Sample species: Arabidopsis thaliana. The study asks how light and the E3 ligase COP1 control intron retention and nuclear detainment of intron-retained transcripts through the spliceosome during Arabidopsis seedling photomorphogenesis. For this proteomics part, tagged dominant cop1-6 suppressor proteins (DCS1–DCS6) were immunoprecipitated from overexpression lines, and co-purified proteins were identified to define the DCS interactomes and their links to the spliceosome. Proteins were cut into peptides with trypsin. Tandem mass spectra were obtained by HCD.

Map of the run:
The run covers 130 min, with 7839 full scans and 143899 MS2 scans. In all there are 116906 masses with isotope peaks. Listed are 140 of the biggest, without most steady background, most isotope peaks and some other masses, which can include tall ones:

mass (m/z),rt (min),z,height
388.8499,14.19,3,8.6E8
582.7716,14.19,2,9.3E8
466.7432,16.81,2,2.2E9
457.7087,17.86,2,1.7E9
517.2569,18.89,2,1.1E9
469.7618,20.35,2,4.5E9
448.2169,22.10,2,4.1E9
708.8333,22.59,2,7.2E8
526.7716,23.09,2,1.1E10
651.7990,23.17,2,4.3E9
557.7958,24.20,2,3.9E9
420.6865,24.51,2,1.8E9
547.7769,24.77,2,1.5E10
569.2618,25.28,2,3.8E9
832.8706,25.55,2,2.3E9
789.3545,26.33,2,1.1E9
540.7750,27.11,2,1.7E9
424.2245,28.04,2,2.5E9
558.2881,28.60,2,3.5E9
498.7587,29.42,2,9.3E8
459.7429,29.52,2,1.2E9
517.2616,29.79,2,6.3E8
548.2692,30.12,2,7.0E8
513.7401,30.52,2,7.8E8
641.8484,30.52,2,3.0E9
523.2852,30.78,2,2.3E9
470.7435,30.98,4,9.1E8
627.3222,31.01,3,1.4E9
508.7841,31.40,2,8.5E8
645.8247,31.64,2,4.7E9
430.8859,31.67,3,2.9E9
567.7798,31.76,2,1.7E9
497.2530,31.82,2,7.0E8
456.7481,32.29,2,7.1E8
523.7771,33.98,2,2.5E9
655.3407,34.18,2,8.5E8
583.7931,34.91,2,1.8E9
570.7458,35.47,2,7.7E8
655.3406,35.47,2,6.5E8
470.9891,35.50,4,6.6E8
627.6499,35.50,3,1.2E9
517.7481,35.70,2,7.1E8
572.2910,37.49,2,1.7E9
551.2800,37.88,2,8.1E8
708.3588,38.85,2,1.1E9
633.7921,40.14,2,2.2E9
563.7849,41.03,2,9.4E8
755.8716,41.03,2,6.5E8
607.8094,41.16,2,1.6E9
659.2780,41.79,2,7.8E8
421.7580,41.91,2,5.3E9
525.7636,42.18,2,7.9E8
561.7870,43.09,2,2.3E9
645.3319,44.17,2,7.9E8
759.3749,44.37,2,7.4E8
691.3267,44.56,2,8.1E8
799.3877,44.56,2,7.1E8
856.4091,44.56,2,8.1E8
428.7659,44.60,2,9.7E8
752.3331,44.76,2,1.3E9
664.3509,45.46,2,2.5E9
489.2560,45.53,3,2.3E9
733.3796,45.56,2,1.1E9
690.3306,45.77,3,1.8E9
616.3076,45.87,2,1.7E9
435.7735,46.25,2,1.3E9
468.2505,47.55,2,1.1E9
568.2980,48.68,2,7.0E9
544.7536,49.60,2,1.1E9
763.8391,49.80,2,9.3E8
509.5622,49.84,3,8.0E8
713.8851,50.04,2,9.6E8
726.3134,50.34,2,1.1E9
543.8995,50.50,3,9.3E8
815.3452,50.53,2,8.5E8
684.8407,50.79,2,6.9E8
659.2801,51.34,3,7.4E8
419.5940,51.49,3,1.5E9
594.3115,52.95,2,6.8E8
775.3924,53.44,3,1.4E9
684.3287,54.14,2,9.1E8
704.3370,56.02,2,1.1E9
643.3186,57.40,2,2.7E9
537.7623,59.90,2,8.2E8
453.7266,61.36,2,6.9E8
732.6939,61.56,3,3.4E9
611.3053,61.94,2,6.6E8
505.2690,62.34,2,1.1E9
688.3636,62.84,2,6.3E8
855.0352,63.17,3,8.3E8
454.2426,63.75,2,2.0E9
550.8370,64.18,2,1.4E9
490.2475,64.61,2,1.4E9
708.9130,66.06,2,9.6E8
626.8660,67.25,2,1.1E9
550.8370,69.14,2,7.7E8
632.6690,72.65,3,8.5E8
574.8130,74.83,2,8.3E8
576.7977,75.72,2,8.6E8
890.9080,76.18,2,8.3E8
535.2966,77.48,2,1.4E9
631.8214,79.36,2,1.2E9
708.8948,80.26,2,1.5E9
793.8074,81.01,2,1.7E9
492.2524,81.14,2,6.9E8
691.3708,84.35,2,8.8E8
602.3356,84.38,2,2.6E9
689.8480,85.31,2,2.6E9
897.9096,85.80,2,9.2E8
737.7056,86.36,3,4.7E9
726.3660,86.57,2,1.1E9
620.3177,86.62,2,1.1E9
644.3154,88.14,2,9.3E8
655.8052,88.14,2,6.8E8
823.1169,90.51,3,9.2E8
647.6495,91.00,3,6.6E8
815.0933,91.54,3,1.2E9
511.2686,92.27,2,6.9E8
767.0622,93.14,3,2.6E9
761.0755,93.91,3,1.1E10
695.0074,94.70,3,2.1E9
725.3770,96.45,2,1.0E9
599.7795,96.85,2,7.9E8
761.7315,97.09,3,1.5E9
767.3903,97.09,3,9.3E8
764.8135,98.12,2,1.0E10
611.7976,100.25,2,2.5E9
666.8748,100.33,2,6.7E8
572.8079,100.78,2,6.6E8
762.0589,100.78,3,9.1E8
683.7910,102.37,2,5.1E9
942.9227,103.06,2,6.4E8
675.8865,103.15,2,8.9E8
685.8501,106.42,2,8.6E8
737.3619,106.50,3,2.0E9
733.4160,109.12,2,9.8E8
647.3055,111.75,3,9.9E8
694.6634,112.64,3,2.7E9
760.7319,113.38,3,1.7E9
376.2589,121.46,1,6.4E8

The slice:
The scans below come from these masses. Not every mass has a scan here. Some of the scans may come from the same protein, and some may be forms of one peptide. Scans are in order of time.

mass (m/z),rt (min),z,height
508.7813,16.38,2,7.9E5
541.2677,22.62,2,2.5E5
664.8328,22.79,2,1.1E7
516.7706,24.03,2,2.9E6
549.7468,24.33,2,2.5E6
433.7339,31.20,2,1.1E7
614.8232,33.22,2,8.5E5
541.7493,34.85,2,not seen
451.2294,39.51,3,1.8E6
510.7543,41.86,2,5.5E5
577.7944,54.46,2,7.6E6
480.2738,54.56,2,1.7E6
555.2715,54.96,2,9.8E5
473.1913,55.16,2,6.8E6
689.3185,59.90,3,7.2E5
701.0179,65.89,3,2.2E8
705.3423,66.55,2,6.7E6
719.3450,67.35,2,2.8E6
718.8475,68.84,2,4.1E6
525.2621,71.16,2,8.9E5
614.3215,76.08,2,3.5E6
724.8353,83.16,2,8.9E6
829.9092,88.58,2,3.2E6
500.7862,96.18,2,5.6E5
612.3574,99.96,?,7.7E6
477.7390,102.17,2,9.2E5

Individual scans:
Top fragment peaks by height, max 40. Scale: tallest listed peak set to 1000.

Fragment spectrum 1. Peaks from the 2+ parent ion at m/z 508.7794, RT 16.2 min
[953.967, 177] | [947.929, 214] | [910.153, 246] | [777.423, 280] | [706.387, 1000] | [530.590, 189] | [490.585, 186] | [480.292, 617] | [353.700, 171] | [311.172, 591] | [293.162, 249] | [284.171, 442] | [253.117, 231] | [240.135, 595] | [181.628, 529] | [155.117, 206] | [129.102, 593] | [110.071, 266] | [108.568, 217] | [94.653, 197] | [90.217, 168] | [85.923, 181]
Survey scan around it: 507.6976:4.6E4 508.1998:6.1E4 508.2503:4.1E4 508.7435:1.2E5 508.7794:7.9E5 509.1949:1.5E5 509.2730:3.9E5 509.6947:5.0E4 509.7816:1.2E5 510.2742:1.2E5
Annotated peaks:
284.171,y2 +HK
480.292,y4 +PV
706.387,y6 +PE
353.700,y6++
777.423,y7 +A
240.135,b2 +(-17.03)-QK
311.172,b3 +A
129.102,y1-H2O
293.162,b3-H2O
110.071,imm H
Candidate: (-17.03)-QKAPEPVHK (secure)
From: Eukaryotic translation initiation factor 3 subunit B (TIF3B1, Q9C5Z1)

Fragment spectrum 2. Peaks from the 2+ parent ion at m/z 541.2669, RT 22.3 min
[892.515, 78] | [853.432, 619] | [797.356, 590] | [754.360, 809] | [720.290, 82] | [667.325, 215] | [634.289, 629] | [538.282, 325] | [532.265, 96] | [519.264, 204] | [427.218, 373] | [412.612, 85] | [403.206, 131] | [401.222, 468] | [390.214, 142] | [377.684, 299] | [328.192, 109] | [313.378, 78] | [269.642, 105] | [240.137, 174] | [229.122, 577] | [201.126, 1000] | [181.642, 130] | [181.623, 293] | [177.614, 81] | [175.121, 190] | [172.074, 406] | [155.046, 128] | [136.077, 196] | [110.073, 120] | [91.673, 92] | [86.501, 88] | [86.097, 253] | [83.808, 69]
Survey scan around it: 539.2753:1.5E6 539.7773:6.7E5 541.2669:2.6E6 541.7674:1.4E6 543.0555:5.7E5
Annotated peaks:
175.121,y1 +R
401.222,y3 +PE
538.282,y4 +H
269.642,y4++
667.325,y5 +E
754.360,y6 +S
377.684,y6++
853.432,y7 +V
427.218,y7++
229.122,b2 +DI
328.192,b3 +V
201.126,a2
532.265,precursor-H2O++
86.097,imm L/I
110.073,imm H
Candidate: DIVSEHPER (secure)
From: GTPase ERA-like, chloroplastic (At5g66470, Q8VZ74)

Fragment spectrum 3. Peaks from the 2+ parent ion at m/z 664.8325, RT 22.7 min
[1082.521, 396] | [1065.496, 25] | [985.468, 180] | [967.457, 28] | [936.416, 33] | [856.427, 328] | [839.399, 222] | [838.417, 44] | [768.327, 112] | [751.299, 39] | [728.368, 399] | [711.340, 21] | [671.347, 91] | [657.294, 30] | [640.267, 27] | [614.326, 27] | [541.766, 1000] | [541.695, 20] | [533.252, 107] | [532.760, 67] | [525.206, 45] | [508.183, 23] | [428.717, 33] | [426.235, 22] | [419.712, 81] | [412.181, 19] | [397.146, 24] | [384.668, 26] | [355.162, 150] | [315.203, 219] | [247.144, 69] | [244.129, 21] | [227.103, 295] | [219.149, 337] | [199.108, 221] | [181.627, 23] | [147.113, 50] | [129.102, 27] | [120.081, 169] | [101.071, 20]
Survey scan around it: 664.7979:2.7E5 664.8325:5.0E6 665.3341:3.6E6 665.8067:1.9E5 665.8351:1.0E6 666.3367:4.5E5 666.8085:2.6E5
Annotated peaks:
147.113,y1 +K
315.203,y3 +PA
614.326,y6 +GNQ
671.347,y7 +G
728.368,y8 +G
856.427,y9 +Q
428.717,y9++
985.468,y10 +E
1082.521,y11 +P
541.766,y11++
247.144,b2 +FV
129.102,y1-H2O
426.235,y4-NH3
711.340,y8-NH3
839.399,y9-NH3
967.457,y10-H2O
1065.496,y11-NH3
532.760,y11-H2O++
533.252,y11-NH3++
219.149,a2
199.108,internal PE-CO
227.103,internal PE
355.162,internal PEQ
412.181,internal PEQG
101.071,imm Q
120.081,imm F
Candidate: FVPEQGGGNQPAK (secure)
From: Eukaryotic translation initiation factor 3 subunit B (TIF3B1, Q9C5Z1)

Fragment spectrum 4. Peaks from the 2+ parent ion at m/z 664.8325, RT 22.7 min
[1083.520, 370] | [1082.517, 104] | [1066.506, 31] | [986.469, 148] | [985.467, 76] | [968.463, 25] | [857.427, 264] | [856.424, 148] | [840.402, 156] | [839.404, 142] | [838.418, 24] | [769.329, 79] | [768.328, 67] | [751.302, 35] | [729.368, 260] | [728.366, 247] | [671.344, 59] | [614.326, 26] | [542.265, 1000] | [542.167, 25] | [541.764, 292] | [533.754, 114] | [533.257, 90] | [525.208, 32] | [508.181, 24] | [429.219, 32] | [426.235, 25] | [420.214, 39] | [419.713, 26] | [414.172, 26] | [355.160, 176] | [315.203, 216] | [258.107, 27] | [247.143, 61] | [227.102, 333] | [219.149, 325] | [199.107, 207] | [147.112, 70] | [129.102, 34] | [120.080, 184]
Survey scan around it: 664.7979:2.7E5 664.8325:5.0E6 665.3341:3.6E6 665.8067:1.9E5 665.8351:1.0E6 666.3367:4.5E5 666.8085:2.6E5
The same precursor as scan 3 and at about the same time. Recurring here: scan 3's y3, y6, y7, y8, y9, y10, y11 and y11++.
Annotated peaks:
147.112,y1 +K
315.203,y3 +PA
614.326,y6 +GNQ
671.344,y7 +G
728.366,y8 +G
856.424,y9 +Q
985.467,y10 +E
1082.517,y11 +P
541.764,y11++
247.143,b2 +FV
129.102,y1-H2O
426.235,y4-NH3
839.404,y9-NH3
219.149,a2
355.160,internal PEQ
120.080,imm F
Candidate: FVPEQGGGNQPAK (secure)
From: Eukaryotic translation initiation factor 3 subunit B (TIF3B1, Q9C5Z1)

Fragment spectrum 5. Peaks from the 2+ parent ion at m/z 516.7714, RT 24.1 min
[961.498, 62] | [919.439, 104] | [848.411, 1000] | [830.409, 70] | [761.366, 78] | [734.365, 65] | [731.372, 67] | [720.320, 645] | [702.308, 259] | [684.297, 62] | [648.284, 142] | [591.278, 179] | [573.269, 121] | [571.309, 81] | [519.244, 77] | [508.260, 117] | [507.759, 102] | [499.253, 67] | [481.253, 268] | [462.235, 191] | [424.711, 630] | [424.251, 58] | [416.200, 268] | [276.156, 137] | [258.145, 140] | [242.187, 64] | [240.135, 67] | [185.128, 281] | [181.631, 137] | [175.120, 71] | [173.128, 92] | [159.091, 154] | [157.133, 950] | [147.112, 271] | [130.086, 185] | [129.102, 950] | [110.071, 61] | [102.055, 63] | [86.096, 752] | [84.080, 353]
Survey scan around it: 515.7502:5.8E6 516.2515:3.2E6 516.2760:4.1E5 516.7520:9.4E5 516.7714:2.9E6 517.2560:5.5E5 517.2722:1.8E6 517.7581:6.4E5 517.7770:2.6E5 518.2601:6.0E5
Annotated peaks:
147.112,y1 +K
276.156,y2 +E
462.235,y3 +W
591.278,y4 +E
720.320,y5 +E
848.411,y6 +K
424.711,y6++
961.498,y7 +L
481.253,y7++
185.128,b2 +AL
571.309,b5 +KEE
129.102,y1-H2O
130.086,y1-NH3
258.145,y2-H2O
573.269,y4-H2O
702.308,y5-H2O
830.409,y6-H2O
416.200,y6-NH3++
424.251,b4-H2O
157.133,a2
508.260,precursor-NH3++
242.187,internal LK
84.080,imm K-NH3
86.096,imm L/I
102.055,imm E
159.091,imm W
Candidate: ALKEEWEK (secure)
From: Eukaryotic translation initiation factor 3 subunit B (TIF3B1, Q9C5Z1)

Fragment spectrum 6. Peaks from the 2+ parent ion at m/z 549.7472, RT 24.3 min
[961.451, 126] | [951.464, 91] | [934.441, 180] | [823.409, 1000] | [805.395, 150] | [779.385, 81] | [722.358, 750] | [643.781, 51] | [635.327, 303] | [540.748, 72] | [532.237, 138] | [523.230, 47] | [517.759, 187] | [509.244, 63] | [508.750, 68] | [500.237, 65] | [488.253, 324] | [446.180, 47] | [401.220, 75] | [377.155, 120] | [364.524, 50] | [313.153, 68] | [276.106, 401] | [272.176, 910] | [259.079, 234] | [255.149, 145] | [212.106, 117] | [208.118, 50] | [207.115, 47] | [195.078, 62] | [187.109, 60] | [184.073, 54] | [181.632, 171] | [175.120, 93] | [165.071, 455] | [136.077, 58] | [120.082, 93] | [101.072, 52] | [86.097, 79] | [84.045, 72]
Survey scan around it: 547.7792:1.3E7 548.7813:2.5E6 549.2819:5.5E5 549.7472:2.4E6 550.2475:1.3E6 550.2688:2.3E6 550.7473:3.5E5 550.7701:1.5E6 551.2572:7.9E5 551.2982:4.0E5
Annotated peaks:
175.120,y1 +R
272.176,y2 +P
401.220,y3 +E
488.253,y4 +S
635.327,y5 +F
722.358,y6 +S
823.409,y7 +T
951.464,y8 +Q
276.106,b2 +M(+15.99)Q
377.155,b3 +T
255.149,y2-NH3
805.395,y7-H2O
934.441,y8-NH3
212.106,b2-CH4SO
259.079,b2-NH3
313.153,b3-CH4SO
446.180,b4-H2O
517.759,precursor-CH4SO++
540.748,precursor-H2O++
84.045,imm E-H2O
101.072,imm Q
120.082,imm F
Candidate: M(+15.99)QTSFSEPR (secure)
From: Small ribosomal subunit protein uS2z (RPSaA, Q08682) (or a close relative)

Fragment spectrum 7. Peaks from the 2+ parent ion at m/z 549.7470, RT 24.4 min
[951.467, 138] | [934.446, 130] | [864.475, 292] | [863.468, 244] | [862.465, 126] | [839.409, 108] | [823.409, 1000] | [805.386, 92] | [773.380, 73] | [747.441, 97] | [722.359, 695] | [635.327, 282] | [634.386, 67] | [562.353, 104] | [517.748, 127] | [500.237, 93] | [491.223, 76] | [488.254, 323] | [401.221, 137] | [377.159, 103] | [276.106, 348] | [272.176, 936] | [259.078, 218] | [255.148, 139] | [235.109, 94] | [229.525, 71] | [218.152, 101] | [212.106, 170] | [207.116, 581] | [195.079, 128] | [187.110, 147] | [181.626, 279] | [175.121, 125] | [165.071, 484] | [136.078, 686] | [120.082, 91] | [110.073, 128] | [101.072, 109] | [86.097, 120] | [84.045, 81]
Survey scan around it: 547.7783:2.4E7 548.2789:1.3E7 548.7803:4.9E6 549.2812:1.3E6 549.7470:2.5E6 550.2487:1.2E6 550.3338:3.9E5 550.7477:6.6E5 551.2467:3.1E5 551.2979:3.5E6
The same precursor as scan 6 and at about the same time. Recurring here: scan 6's y1, y2, y3, y4, y5, y6, y7 and y8.
Annotated peaks:
175.121,y1 +R
272.176,y2 +P
401.221,y3 +E
488.254,y4 +S
635.327,y5 +F
722.359,y6 +S
823.409,y7 +T
951.467,y8 +Q
276.106,b2 +M(+15.99)Q
377.159,b3 +T
255.148,y2-NH3
934.446,y8-NH3
212.106,b2-CH4SO
259.078,b2-NH3
207.116,internal SF-CO
235.109,internal SF
84.045,imm E-H2O
101.072,imm Q
120.082,imm F
Candidate: M(+15.99)QTSFSEPR (secure)
From: Small ribosomal subunit protein uS2z (RPSaA, Q08682) (or a close relative)

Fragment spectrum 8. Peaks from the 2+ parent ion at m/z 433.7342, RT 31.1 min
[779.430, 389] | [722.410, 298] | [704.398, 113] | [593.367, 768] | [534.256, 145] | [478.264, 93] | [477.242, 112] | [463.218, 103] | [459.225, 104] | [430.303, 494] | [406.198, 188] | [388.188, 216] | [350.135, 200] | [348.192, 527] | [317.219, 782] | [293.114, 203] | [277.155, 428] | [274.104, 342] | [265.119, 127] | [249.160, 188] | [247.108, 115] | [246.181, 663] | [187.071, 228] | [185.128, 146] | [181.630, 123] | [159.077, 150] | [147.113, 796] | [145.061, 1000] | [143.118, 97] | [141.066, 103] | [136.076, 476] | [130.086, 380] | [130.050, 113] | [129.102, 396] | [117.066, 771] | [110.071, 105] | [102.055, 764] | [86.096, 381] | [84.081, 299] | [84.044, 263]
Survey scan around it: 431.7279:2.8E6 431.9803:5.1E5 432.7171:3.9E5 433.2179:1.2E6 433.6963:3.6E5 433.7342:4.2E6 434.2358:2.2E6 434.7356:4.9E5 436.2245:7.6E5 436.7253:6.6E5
Annotated peaks:
147.113,y1 +K
246.181,y2 +V
317.219,y3 +A
430.303,y4 +L
593.367,y5 +Y
722.410,y6 +E
779.430,y7 +G
145.061,b2 +SG
274.104,b3 +E
129.102,y1-H2O
130.086,y1-NH3
704.398,y6-H2O
117.066,a2
159.077,internal GE-CO
185.128,internal LA
187.071,internal GE
249.160,internal YL-CO
265.119,internal EY-CO
277.155,internal YL
293.114,internal EY
348.192,internal YLA
350.135,internal GEY
388.188,internal EYL-H2O
406.198,internal EYL
463.218,internal GEYL
84.044,imm E-H2O
84.081,imm K-NH3
86.096,imm L/I
102.055,imm E
136.076,imm Y
Candidate: SGEYLAVK (secure)
From: Eukaryotic translation initiation factor 3 subunit B (TIF3B1, Q9C5Z1)

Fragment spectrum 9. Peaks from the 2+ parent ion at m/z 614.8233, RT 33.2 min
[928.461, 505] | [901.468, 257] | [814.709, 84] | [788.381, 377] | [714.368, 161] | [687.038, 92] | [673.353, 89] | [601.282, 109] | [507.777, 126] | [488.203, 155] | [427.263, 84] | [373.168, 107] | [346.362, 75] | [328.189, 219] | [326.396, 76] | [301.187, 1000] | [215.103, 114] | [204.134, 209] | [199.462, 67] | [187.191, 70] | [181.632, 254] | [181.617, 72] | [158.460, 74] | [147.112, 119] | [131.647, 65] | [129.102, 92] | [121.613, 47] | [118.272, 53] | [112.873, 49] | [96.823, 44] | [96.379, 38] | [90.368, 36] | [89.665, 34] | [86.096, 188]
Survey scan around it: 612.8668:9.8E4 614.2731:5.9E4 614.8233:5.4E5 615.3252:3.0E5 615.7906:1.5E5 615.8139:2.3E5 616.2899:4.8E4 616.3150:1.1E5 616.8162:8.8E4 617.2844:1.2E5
Annotated peaks:
147.112,y1 +K
204.134,y2 +G
301.187,y3 +P
673.353,y6 +KED
788.381,y7 +D
901.468,y8 +I
507.777,y9++ +I
215.103,b2 +VD
328.189,b3 +I
928.461,b8
129.102,y1-H2O
488.203,internal DKED
86.096,imm L/I
Candidate: VDIIDKEDPGK (secure)
From: hypothetical protein (AT9943_LOCUS9031, A0A7G2EIU9)

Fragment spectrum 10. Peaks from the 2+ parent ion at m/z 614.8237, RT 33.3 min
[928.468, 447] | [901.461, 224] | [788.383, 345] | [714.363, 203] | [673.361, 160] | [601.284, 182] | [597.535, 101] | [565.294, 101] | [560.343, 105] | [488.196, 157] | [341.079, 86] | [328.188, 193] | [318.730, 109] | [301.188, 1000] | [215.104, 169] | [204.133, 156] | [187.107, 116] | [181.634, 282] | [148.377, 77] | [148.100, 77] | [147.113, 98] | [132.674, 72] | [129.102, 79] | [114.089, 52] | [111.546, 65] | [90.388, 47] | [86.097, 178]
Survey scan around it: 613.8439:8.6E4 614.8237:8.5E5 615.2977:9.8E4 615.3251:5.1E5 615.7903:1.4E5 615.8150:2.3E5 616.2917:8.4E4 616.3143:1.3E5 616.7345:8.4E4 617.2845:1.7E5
Same precursor as scan 9 and at about the same time. Shared peaks include that scan's b3, b8, y1, y2, y3, y6, y7 and y8.
Annotated peaks:
147.113,y1 +K
204.133,y2 +G
301.188,y3 +P
673.361,y6 +KED
788.383,y7 +D
901.461,y8 +I
565.294,y10++ +DI
215.104,b2 +VD
328.188,b3 +I
928.468,b8
129.102,y1-H2O
187.107,a2
86.097,imm L/I
Candidate: VDIIDKEDPGK (secure)
From: hypothetical protein (AT9943_LOCUS9031, A0A7G2EIU9)

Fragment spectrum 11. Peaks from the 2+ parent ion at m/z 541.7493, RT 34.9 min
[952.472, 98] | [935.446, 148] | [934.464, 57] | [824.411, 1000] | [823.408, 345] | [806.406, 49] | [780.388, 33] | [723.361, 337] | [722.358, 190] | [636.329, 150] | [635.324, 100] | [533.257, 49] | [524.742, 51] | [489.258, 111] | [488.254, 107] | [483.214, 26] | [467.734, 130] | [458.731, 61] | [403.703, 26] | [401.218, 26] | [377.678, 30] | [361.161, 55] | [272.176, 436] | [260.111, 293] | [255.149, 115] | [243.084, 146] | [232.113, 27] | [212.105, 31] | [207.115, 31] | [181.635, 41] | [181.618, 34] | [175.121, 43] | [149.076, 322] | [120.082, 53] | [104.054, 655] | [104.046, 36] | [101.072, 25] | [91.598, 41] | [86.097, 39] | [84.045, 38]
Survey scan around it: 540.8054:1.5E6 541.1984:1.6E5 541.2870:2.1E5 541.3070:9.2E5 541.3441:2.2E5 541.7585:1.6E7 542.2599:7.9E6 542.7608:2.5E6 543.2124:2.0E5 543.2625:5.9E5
Compared with scan 7, the neutral mass is about 16.00 Da lighter. Recurring here: scan 7's y1, y2, y3, y4, y5, y6 and y7. Shifted by that mass: scan 7's b2 to 260.111, b3 to 361.161.
Annotated peaks:
175.121,y1 +R
272.176,y2 +P
401.218,y3 +E
488.254,y4 +S
635.324,y5 +F
722.358,y6 +S
823.408,y7 +T
260.111,b2 +MQ
361.161,b3 +T
255.149,y2-NH3
243.084,b2-NH3
232.113,a2
84.045,imm E-H2O
101.072,imm Q
104.054,imm M
120.082,imm F
Candidate: MQTSFSEPR (secure)
From: Small ribosomal subunit protein uS2z (RPSaA, Q08682) (or a close relative)

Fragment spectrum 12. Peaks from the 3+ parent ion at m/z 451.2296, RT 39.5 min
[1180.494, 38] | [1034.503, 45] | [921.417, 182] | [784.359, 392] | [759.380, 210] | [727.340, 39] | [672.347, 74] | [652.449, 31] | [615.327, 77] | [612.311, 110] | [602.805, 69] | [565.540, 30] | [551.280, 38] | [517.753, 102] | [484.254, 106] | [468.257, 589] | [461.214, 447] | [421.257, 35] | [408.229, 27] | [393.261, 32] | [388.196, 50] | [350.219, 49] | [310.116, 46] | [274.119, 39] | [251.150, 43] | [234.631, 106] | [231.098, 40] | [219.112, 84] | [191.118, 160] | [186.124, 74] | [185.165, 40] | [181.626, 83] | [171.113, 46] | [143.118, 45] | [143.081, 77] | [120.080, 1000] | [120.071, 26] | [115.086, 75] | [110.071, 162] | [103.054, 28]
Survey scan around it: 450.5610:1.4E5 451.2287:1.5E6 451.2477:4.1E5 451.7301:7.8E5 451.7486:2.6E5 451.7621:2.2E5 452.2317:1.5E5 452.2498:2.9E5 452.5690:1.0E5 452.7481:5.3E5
Annotated peaks:
231.098,y2 +PD
484.254,y4 +PR
612.311,y5 +Q
727.340,y6 +D
784.359,y7 +G
921.417,y8 +H
461.214,y8++
1034.503,y9 +I
517.753,y9++
602.805,y11++ +AV
219.112,b2 +FA
191.118,a2
143.118,internal AV-CO
171.113,internal AV
251.150,internal IH
310.116,internal HGD
350.219,internal VIH
421.257,internal AVIH
110.071,imm H
120.080,imm F
Candidate: FAVIHGDQPRPD (secure)
From: Eukaryotic translation initiation factor 3 subunit B (TIF3B1, Q9C5Z1)

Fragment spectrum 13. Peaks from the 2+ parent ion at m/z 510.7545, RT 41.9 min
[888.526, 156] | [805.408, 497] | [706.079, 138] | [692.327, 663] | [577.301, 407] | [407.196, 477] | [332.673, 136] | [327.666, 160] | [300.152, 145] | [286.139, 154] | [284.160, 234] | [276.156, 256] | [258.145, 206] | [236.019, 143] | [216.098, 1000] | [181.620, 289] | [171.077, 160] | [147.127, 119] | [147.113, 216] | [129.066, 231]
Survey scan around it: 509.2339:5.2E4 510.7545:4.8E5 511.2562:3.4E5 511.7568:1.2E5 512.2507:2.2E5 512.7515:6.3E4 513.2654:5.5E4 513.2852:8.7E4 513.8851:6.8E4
Annotated peaks:
147.113,y1 +K
276.156,y2 +E
407.196,y3 +M
577.301,y5 +AV
692.327,y6 +D
805.408,y7 +L
216.098,b2 +TN
258.145,y2-H2O
286.139,internal DAV
300.152,internal LDA
Candidate: TNLDAVMEK (secure)
From: Probable phosphoribosylformylglycinamidine synthase, chloroplastic/mitochondrial (At1g74260, Q9M8D3)

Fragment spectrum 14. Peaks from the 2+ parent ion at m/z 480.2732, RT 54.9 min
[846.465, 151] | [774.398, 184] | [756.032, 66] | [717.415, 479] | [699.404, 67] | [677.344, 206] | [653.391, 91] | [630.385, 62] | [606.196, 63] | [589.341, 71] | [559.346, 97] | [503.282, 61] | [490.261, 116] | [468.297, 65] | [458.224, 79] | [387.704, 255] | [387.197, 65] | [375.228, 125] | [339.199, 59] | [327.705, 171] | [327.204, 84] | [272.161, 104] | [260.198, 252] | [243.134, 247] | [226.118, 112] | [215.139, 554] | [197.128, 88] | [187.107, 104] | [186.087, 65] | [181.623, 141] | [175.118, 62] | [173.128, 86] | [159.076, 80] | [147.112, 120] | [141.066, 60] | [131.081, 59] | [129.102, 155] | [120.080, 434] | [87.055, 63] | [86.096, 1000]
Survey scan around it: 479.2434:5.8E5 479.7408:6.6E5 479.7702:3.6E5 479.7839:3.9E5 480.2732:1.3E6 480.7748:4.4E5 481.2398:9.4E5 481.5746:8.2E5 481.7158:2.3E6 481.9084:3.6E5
Annotated peaks:
147.112,y1 +K
260.198,y2 +L
375.228,y3 +D
559.346,y5 +LA
630.385,y6 +A
717.415,y7 +S
846.465,y8 +E
243.134,b2 +LE
129.102,y1-H2O
699.404,y7-H2O
215.139,a2
131.081,internal SA-CO
141.066,internal SA-H2O
159.076,internal SA
272.161,internal SAL
86.096,imm L/I
Candidate: LESALADLK (secure)
From: Tubulin-folding cofactor A (TFCA, O04350)

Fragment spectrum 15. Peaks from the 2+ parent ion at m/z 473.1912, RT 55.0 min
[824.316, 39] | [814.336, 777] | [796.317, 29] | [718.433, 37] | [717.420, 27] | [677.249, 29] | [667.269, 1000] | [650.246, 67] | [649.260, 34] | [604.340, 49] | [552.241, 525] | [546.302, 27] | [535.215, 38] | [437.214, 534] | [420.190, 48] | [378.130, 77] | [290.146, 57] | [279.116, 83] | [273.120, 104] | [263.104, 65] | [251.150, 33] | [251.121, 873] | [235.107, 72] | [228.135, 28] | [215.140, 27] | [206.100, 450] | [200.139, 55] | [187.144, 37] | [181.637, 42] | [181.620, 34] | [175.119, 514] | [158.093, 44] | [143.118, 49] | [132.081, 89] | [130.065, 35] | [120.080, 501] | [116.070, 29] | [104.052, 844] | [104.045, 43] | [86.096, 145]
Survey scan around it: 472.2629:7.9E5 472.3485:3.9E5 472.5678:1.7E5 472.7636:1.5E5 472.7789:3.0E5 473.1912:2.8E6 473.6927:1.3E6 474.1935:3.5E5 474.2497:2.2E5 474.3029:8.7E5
Annotated peaks:
175.119,y1 +R
290.146,y2 +D
437.214,y3 +F
552.241,y4 +D
667.269,y5 +D
814.336,y6 +F
279.116,b2 +MF
158.093,y1-NH3
273.120,y2-NH3
420.190,y3-NH3
535.215,y4-NH3
649.260,y5-H2O
650.246,y5-NH3
251.121,a2
235.107,internal FD-CO
263.104,internal FD
378.130,internal FDD
104.052,imm M
120.080,imm F
Candidate: MFDDFDR (secure)
From: Eukaryotic translation initiation factor 3 subunit B (TIF3B1, Q9C5Z1)

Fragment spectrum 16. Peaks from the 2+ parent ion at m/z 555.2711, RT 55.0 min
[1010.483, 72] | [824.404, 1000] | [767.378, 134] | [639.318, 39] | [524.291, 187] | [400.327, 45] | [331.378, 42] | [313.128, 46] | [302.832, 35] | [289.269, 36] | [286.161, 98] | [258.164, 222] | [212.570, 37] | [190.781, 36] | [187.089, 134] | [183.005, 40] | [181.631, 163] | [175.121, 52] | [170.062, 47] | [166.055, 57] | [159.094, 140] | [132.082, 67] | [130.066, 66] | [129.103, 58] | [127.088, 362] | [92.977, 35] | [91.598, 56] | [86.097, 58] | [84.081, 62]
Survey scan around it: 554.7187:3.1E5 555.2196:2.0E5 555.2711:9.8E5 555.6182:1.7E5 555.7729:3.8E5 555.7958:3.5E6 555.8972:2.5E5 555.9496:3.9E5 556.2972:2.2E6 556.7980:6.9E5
Annotated peaks:
175.121,y1 +R
524.291,y4 +TFT
639.318,y5 +D
767.378,y7 +GA
824.404,y8 +G
1010.483,y9 +W
286.161,b2 +VW
258.164,a2
159.094,imm W
Candidate: VWGGADTFTR (secure)
From: Eukaryotic translation initiation factor 3 subunit B (TIF3B1, Q9C5Z1)

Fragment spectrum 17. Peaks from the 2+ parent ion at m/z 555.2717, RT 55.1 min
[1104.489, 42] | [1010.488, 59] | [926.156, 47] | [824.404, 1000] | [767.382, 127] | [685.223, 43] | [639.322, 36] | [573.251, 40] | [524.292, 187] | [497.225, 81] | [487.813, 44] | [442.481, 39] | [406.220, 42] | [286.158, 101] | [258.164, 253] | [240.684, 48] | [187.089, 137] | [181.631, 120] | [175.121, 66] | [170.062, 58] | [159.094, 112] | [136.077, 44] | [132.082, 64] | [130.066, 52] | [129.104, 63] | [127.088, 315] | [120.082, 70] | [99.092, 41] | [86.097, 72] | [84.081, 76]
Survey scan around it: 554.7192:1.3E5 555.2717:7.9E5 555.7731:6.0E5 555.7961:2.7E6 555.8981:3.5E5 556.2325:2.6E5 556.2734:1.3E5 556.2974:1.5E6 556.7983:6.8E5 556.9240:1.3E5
The same precursor as scan 16 and at about the same time. Shared peaks include scan 16's b2, y1, y4, y5, y7, y8 and y9.
Annotated peaks:
175.121,y1 +R
524.292,y4 +TFT
639.322,y5 +D
767.382,y7 +GA
824.404,y8 +G
1010.488,y9 +W
286.158,b2 +VW
406.220,y3-NH3
258.164,a2
120.082,imm F
159.094,imm W
Candidate: VWGGADTFTR (secure)
From: Eukaryotic translation initiation factor 3 subunit B (TIF3B1, Q9C5Z1)

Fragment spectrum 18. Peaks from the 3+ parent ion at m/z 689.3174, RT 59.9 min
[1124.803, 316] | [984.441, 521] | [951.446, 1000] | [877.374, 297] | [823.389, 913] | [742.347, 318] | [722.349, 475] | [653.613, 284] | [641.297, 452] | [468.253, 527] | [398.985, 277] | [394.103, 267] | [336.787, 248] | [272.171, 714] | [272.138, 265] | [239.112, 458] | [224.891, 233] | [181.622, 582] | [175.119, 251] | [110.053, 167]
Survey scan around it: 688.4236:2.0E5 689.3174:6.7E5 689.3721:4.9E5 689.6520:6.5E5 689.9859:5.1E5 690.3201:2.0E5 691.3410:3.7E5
Relative to scan 11, the neutral mass is about 983.45 Da heavier. Shared peaks include scan 11's y1, y2, y6 and y7.
Annotated peaks:
175.119,y1 +R
272.171,y2 +P
722.349,y6
823.389,y7 +T
951.446,y8 +Q
239.112,b2 +HT
641.297,b6
742.347,b7 +T
984.441,b9 +NQ
Candidate: HTPGTFTNQMQTSFSEPR (secure)
From: Small ribosomal subunit protein uS2z (RPSaA, Q08682) (or a close relative)

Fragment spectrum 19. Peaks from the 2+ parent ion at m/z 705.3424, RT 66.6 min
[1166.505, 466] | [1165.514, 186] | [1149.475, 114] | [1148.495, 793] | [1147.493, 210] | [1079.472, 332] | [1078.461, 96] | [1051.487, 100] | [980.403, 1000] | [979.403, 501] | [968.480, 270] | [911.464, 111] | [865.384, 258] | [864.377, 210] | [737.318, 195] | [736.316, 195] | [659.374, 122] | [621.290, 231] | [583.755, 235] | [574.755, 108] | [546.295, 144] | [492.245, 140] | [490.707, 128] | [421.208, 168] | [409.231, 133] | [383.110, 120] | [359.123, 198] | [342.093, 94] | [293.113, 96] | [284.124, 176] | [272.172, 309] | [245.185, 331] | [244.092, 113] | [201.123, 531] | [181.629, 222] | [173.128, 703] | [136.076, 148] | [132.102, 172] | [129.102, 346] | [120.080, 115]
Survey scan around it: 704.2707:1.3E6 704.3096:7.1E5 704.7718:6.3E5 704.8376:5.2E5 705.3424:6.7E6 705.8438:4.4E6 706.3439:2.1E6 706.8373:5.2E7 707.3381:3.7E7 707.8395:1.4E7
Annotated peaks:
132.102,y1 +L
245.185,y2 +L
421.208,b3 +KYE
492.245,b4 +A
621.290,b5 +E
736.316,b6 +D
864.377,b7 +Q
979.403,b8 +D
1078.461,b9 +V
1165.514,b10 +S
1147.493,b10-H2O
359.123,internal DQD
136.076,imm Y
Candidate: KYEAEDQDVSLL (secure)
From: Eukaryotic translation initiation factor 3 subunit B (TIF3B1, Q9C5Z1)

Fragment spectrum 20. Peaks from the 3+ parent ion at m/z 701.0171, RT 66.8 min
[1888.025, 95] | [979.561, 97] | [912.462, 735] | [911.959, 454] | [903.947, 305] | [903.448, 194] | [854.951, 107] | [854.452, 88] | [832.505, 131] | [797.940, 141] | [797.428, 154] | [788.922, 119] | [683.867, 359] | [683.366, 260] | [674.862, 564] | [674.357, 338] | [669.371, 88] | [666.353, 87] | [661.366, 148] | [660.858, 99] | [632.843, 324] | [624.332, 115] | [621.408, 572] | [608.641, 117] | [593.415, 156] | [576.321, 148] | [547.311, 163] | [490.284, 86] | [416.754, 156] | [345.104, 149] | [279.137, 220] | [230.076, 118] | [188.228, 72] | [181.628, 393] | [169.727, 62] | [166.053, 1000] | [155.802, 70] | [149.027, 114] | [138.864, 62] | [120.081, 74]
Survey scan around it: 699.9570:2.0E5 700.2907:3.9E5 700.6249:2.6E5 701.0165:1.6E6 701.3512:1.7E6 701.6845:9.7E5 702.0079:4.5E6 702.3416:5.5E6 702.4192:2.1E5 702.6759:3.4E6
Annotated peaks: none
Candidate: not identified

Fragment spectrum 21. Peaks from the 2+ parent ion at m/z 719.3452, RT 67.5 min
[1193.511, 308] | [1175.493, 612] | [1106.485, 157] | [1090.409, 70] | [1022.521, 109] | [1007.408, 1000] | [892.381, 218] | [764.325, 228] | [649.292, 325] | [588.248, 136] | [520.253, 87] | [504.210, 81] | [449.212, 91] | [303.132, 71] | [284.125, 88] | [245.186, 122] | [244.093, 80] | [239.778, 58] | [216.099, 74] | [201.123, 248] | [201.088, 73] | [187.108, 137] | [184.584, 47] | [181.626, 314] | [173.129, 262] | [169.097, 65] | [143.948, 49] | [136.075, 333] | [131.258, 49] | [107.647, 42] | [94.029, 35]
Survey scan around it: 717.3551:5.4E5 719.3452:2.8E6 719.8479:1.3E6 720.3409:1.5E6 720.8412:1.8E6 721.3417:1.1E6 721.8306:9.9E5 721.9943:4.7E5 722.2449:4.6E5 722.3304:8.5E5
Annotated peaks:
245.186,y2 +LL
449.212,b3 +RYE
520.253,b4 +A
649.292,b5 +E
764.325,b6 +D
892.381,b7 +Q
1007.408,b8 +D
504.210,b8++
1106.485,b9 +V
1193.511,b10 +S
1175.493,b10-H2O
588.248,b10-H2O++
169.097,internal VS-H2O
173.129,internal SL-CO
187.108,internal VS
201.088,internal EA
201.123,internal SL
216.099,internal DQ-CO
244.093,internal DQ
136.075,imm Y
Candidate: RYEAEDQDVSLL (secure)
From: a variant or close relative of Eukaryotic translation initiation factor 3 subunit B (TIF3B1, Q9C5Z1)

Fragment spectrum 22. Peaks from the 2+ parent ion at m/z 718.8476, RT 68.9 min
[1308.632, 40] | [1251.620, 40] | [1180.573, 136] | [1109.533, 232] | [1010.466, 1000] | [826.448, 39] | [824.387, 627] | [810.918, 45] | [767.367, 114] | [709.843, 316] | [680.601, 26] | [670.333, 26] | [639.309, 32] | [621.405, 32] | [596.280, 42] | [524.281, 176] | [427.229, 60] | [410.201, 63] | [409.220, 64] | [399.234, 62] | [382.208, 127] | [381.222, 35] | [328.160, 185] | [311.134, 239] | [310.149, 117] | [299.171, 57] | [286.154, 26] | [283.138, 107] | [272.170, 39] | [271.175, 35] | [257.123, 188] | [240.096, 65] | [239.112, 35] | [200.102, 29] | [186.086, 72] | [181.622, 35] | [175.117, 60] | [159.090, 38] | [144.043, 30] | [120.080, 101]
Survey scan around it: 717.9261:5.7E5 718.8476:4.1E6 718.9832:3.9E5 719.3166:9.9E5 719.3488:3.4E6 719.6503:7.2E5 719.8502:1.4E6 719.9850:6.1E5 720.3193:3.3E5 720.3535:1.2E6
Relative to scan 17, this peptide measures about 327.15 Da heavier. The peaks in common include scan 17's y1, y4, y5, y7, y8 and y9.
Annotated peaks:
175.117,y1 +R
524.281,y4 +TFT
639.309,y5 +D
767.367,y7 +GA
824.387,y8 +G
1010.466,y9 +W
1109.533,y10 +V
1180.573,y11 +A
1308.632,y13 +GA
186.086,b2 +QG
257.123,b3 +A
328.160,b4 +A
427.229,b5 +V
670.333,b7 +WG
239.112,b3-H2O
240.096,b3-NH3
310.149,b4-H2O
311.134,b4-NH3
409.220,b5-H2O
410.201,b5-NH3
596.280,b6-NH3
399.234,a5
709.843,precursor-H2O++
200.102,internal GAA
286.154,internal VW
299.171,internal GAAV
120.080,imm F
159.090,imm W
Candidate: QGAAVWGGADTFTR (secure)
From: Eukaryotic translation initiation factor 3 subunit B (TIF3B1, Q9C5Z1)

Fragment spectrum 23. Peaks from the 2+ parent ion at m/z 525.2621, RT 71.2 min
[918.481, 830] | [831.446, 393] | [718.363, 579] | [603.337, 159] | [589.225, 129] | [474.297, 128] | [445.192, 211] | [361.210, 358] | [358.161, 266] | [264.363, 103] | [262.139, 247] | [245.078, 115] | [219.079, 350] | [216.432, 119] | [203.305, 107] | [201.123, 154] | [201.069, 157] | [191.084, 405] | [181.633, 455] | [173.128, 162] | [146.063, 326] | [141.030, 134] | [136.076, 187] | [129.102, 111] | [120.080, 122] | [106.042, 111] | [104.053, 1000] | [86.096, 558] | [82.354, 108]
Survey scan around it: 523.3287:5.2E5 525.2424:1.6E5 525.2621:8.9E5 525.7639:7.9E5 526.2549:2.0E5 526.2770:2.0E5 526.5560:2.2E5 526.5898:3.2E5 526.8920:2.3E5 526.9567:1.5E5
Annotated peaks:
262.139,y2 +DK
361.210,y3 +V
474.297,y4 +I
603.337,y5 +E
718.363,y6 +D
831.446,y7 +L
918.481,y8 +S
219.079,b2 +MS
129.102,y1-H2O
201.069,b2-H2O
191.084,a2
173.128,internal SL-CO
201.123,internal SL
245.078,internal DE
358.161,internal LDE
445.192,internal SLDE
86.096,imm L/I
104.053,imm M
Candidate: MSLDEIVDK (secure)
From: Nicotinate phosphoribosyltransferase 1 (NAPRT1, Q8RWM2)

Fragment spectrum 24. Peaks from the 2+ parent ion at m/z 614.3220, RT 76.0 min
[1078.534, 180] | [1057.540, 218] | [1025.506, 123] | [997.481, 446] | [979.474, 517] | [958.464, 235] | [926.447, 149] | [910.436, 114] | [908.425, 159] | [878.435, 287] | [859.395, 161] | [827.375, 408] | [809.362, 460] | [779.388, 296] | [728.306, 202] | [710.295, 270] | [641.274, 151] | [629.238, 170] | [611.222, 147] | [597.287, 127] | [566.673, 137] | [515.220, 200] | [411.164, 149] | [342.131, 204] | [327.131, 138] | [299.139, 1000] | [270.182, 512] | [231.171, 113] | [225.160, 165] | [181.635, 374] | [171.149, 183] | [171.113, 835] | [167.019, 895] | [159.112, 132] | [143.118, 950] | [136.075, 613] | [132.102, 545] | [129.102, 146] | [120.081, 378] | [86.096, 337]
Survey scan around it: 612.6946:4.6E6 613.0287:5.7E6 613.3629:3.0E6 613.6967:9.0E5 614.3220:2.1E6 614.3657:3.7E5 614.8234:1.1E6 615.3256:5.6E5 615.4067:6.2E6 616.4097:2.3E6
Annotated peaks:
132.102,y1 +L
231.171,y2 +V
859.395,y8
958.464,y9 +V
1057.540,y10 +V
171.113,b2 +AV
270.182,b3 +V
910.436,b9
997.481,b10 +S
979.474,b10-H2O
1078.534,b11-H2O
143.118,a2
411.164,internal GDHT
86.096,imm L/I
Candidate: AVVVGDHTMSVL (secure)
From: Probable phosphoribosylformylglycinamidine synthase, chloroplastic/mitochondrial (At1g74260, Q9M8D3)

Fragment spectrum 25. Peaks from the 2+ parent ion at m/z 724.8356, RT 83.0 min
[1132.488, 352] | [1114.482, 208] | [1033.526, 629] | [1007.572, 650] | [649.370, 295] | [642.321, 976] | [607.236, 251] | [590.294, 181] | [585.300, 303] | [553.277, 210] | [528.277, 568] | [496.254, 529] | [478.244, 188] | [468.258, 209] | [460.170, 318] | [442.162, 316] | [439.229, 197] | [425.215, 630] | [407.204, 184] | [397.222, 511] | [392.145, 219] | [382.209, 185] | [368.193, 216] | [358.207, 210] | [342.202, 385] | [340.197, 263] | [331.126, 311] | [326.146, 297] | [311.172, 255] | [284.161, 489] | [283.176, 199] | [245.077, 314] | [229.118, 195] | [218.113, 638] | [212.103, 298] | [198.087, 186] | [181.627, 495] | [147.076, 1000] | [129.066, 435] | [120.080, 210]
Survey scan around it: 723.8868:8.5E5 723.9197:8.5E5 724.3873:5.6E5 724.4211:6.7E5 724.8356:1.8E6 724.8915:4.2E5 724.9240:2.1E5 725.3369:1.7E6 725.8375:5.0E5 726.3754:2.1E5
Annotated peaks:
147.076,y2 +GA
218.113,y3 +A
528.277,y7
585.300,y8 +G
642.321,y9 +G
331.126,b4
460.170,b5 +E
607.236,b6 +F
1132.488,b13
129.066,y2-H2O
198.087,b3-H2O
1114.482,b13-H2O
212.103,internal GGP
311.172,internal PGGV
382.209,internal PGGVA
392.145,internal DEF
439.229,internal PGGVAG
120.080,imm F
Candidate: GSADEFSIGGPGGVAGA (secure)
From: Eukaryotic translation initiation factor 3 subunit B (TIF3B1, Q9C5Z1)

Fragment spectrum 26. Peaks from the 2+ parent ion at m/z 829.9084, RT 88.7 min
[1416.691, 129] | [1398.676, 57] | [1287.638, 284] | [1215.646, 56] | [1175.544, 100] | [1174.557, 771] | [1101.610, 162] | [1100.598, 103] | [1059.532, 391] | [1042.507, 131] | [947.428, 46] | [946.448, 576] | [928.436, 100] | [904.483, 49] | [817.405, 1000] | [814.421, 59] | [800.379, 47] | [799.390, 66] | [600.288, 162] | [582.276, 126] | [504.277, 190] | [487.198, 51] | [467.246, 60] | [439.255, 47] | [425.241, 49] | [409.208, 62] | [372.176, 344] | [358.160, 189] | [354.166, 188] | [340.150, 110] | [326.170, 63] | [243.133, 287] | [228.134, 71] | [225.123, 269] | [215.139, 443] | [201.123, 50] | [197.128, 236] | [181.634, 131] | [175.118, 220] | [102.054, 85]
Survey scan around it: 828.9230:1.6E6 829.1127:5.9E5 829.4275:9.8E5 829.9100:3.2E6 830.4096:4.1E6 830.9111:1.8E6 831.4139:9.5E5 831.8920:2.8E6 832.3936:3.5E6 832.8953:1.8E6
Annotated peaks:
175.118,y1 +R
504.277,y4 +TID
817.405,y7 +PTD
409.208,y7++
946.448,y8 +E
1059.532,y9 +I
1174.557,y10 +D
1287.638,y11 +I
1416.691,y12 +E
243.133,b2 +EI
372.176,b3 +E
600.288,b5 +ID
799.390,y7-H2O
800.379,y7-NH3
928.436,y8-H2O
1042.507,y9-NH3
1398.676,y12-H2O
225.123,b2-H2O
354.166,b3-H2O
467.246,b4-H2O
582.276,b5-H2O
102.054,a1
215.139,a2
340.150,internal EID-H2O
358.160,internal EID
Candidate: EIEIDIEPTDTIDR (secure)
From: Ubiquitin-NEDD8-like protein RUB2 (RUB2, Q8RUC6) (or a close relative)

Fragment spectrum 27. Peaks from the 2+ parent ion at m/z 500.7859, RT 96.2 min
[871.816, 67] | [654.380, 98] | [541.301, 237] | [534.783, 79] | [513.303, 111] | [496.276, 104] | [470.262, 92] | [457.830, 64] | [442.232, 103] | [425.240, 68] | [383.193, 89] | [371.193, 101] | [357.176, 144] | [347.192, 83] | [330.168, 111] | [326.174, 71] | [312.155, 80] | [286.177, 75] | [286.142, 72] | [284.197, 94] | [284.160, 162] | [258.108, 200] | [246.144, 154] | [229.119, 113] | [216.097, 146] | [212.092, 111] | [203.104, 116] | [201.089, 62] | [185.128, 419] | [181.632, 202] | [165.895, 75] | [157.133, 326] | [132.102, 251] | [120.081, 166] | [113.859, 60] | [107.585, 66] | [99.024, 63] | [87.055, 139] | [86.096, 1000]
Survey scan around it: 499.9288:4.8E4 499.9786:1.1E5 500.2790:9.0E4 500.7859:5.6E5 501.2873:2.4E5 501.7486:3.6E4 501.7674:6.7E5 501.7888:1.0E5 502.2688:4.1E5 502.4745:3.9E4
Annotated peaks:
132.102,y1 +L
246.144,y2 +N
347.192,y3 +T
185.128,b2 +LA
284.197,b3 +V
470.262,b5 +GE
541.301,b6 +A
654.380,b7 +L
229.119,y2-NH3
330.168,y3-NH3
513.303,y5-H2O
157.133,a2
216.097,internal TN
258.108,internal GEA
286.142,internal VGE
286.177,internal ALT
357.176,internal AVGE
371.193,internal GEAL
86.096,imm L/I
87.055,imm N
Candidate: LAVGEALTNL (secure)
From: Probable phosphoribosylformylglycinamidine synthase, chloroplastic/mitochondrial (At1g74260, Q9M8D3)

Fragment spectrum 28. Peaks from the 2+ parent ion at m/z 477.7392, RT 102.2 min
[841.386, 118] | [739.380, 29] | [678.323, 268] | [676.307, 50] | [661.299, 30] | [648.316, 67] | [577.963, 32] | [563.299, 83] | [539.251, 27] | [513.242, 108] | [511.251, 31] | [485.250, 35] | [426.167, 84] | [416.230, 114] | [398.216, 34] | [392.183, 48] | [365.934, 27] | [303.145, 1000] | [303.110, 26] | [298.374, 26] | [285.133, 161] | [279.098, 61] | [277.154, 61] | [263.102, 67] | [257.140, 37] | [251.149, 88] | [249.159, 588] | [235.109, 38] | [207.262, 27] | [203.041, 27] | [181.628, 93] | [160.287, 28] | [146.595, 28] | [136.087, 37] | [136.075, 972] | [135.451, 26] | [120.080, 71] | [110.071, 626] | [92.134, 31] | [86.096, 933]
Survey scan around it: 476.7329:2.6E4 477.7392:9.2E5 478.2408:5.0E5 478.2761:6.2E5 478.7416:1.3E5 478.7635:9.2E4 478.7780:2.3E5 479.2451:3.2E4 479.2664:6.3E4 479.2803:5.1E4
Annotated peaks:
303.145,y2 +HF
416.230,y3 +I
563.299,y4 +F
678.323,y5 +D
841.386,y6 +Y
277.154,b2 +LY
392.183,b3 +D
539.251,b4 +F
285.133,y2-H2O
398.216,y3-H2O
249.159,a2
511.251,a4
235.109,internal DF-CO
251.149,internal IH
263.102,internal DF
279.098,internal YD
426.167,internal YDF
513.242,internal DFIH
86.096,imm L/I
110.071,imm H
120.080,imm F
136.075,imm Y
Candidate: LYDFIHF (secure)
From: Nicotinate phosphoribosyltransferase 1 (NAPRT1, Q8RWM2) (or a close relative)

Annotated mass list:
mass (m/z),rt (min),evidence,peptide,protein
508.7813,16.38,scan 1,(-17.03)-QKAPEPVHK,TIF3B1
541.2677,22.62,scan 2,DIVSEHPER,At5g66470
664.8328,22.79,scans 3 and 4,FVPEQGGGNQPAK,TIF3B1
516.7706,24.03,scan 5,ALKEEWEK,TIF3B1
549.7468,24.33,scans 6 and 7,M(+15.99)QTSFSEPR,RPSaA (or a close relative)
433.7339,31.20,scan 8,SGEYLAVK,TIF3B1
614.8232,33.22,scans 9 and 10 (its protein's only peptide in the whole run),VDIIDKEDPGK,hypothetical protein (A0A7G2EIU9) (rests on one peptide)
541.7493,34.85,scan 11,MQTSFSEPR,RPSaA (or a close relative)
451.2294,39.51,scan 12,FAVIHGDQPRPD,TIF3B1
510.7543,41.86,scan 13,TNLDAVMEK,At1g74260
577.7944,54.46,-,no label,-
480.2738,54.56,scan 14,LESALADLK,TFCA
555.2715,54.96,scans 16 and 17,VWGGADTFTR,TIF3B1
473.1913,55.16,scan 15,MFDDFDR,TIF3B1
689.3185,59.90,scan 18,HTPGTFTNQMQTSFSEPR,RPSaA (or a close relative)
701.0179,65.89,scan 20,no label,-
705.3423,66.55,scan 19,KYEAEDQDVSLL,TIF3B1
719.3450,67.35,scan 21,RYEAEDQDVSLL,a variant or close relative of TIF3B1
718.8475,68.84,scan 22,QGAAVWGGADTFTR,TIF3B1
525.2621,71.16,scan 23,MSLDEIVDK,NAPRT1
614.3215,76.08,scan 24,AVVVGDHTMSVL,At1g74260
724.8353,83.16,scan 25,GSADEFSIGGPGGVAGA,TIF3B1
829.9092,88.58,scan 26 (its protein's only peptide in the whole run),EIEIDIEPTDTIDR,RUB2 (or a close relative) (rests on one peptide)
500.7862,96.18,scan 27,LAVGEALTNL,At1g74260
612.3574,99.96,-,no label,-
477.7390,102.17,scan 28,LYDFIHF,NAPRT1 (or a close relative)

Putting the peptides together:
- Scans 1, 3, 4, 5, 8, 12, 15, 16, 17, 19, 21, 22 and 25: 11 peptides of Eukaryotic translation initiation factor 3 subunit B (TIF3B1, Q9C5Z1) or of its close relatives.
- Scans 6, 7, 11 and 18: 2 peptides of Small ribosomal subunit protein uS2z (RPSaA, Q08682). These scans cover residues 107-124 of its 298 residues. Each could also come from a close relative.
- Scans 13, 24 and 27: 3 peptides of Probable phosphoribosylformylglycinamidine synthase, chloroplastic/mitochondrial (At1g74260, Q9M8D3). These scans cover residues 625-636, 822-831 and 1039-1047 of its 1407 residues.
- Scans 23 and 28: 2 peptides of Nicotinate phosphoribosyltransferase 1 (NAPRT1, Q8RWM2). These scans cover residues 231-239 and 541-547 of its 559 residues. 1 of the peptides could also come from a close relative.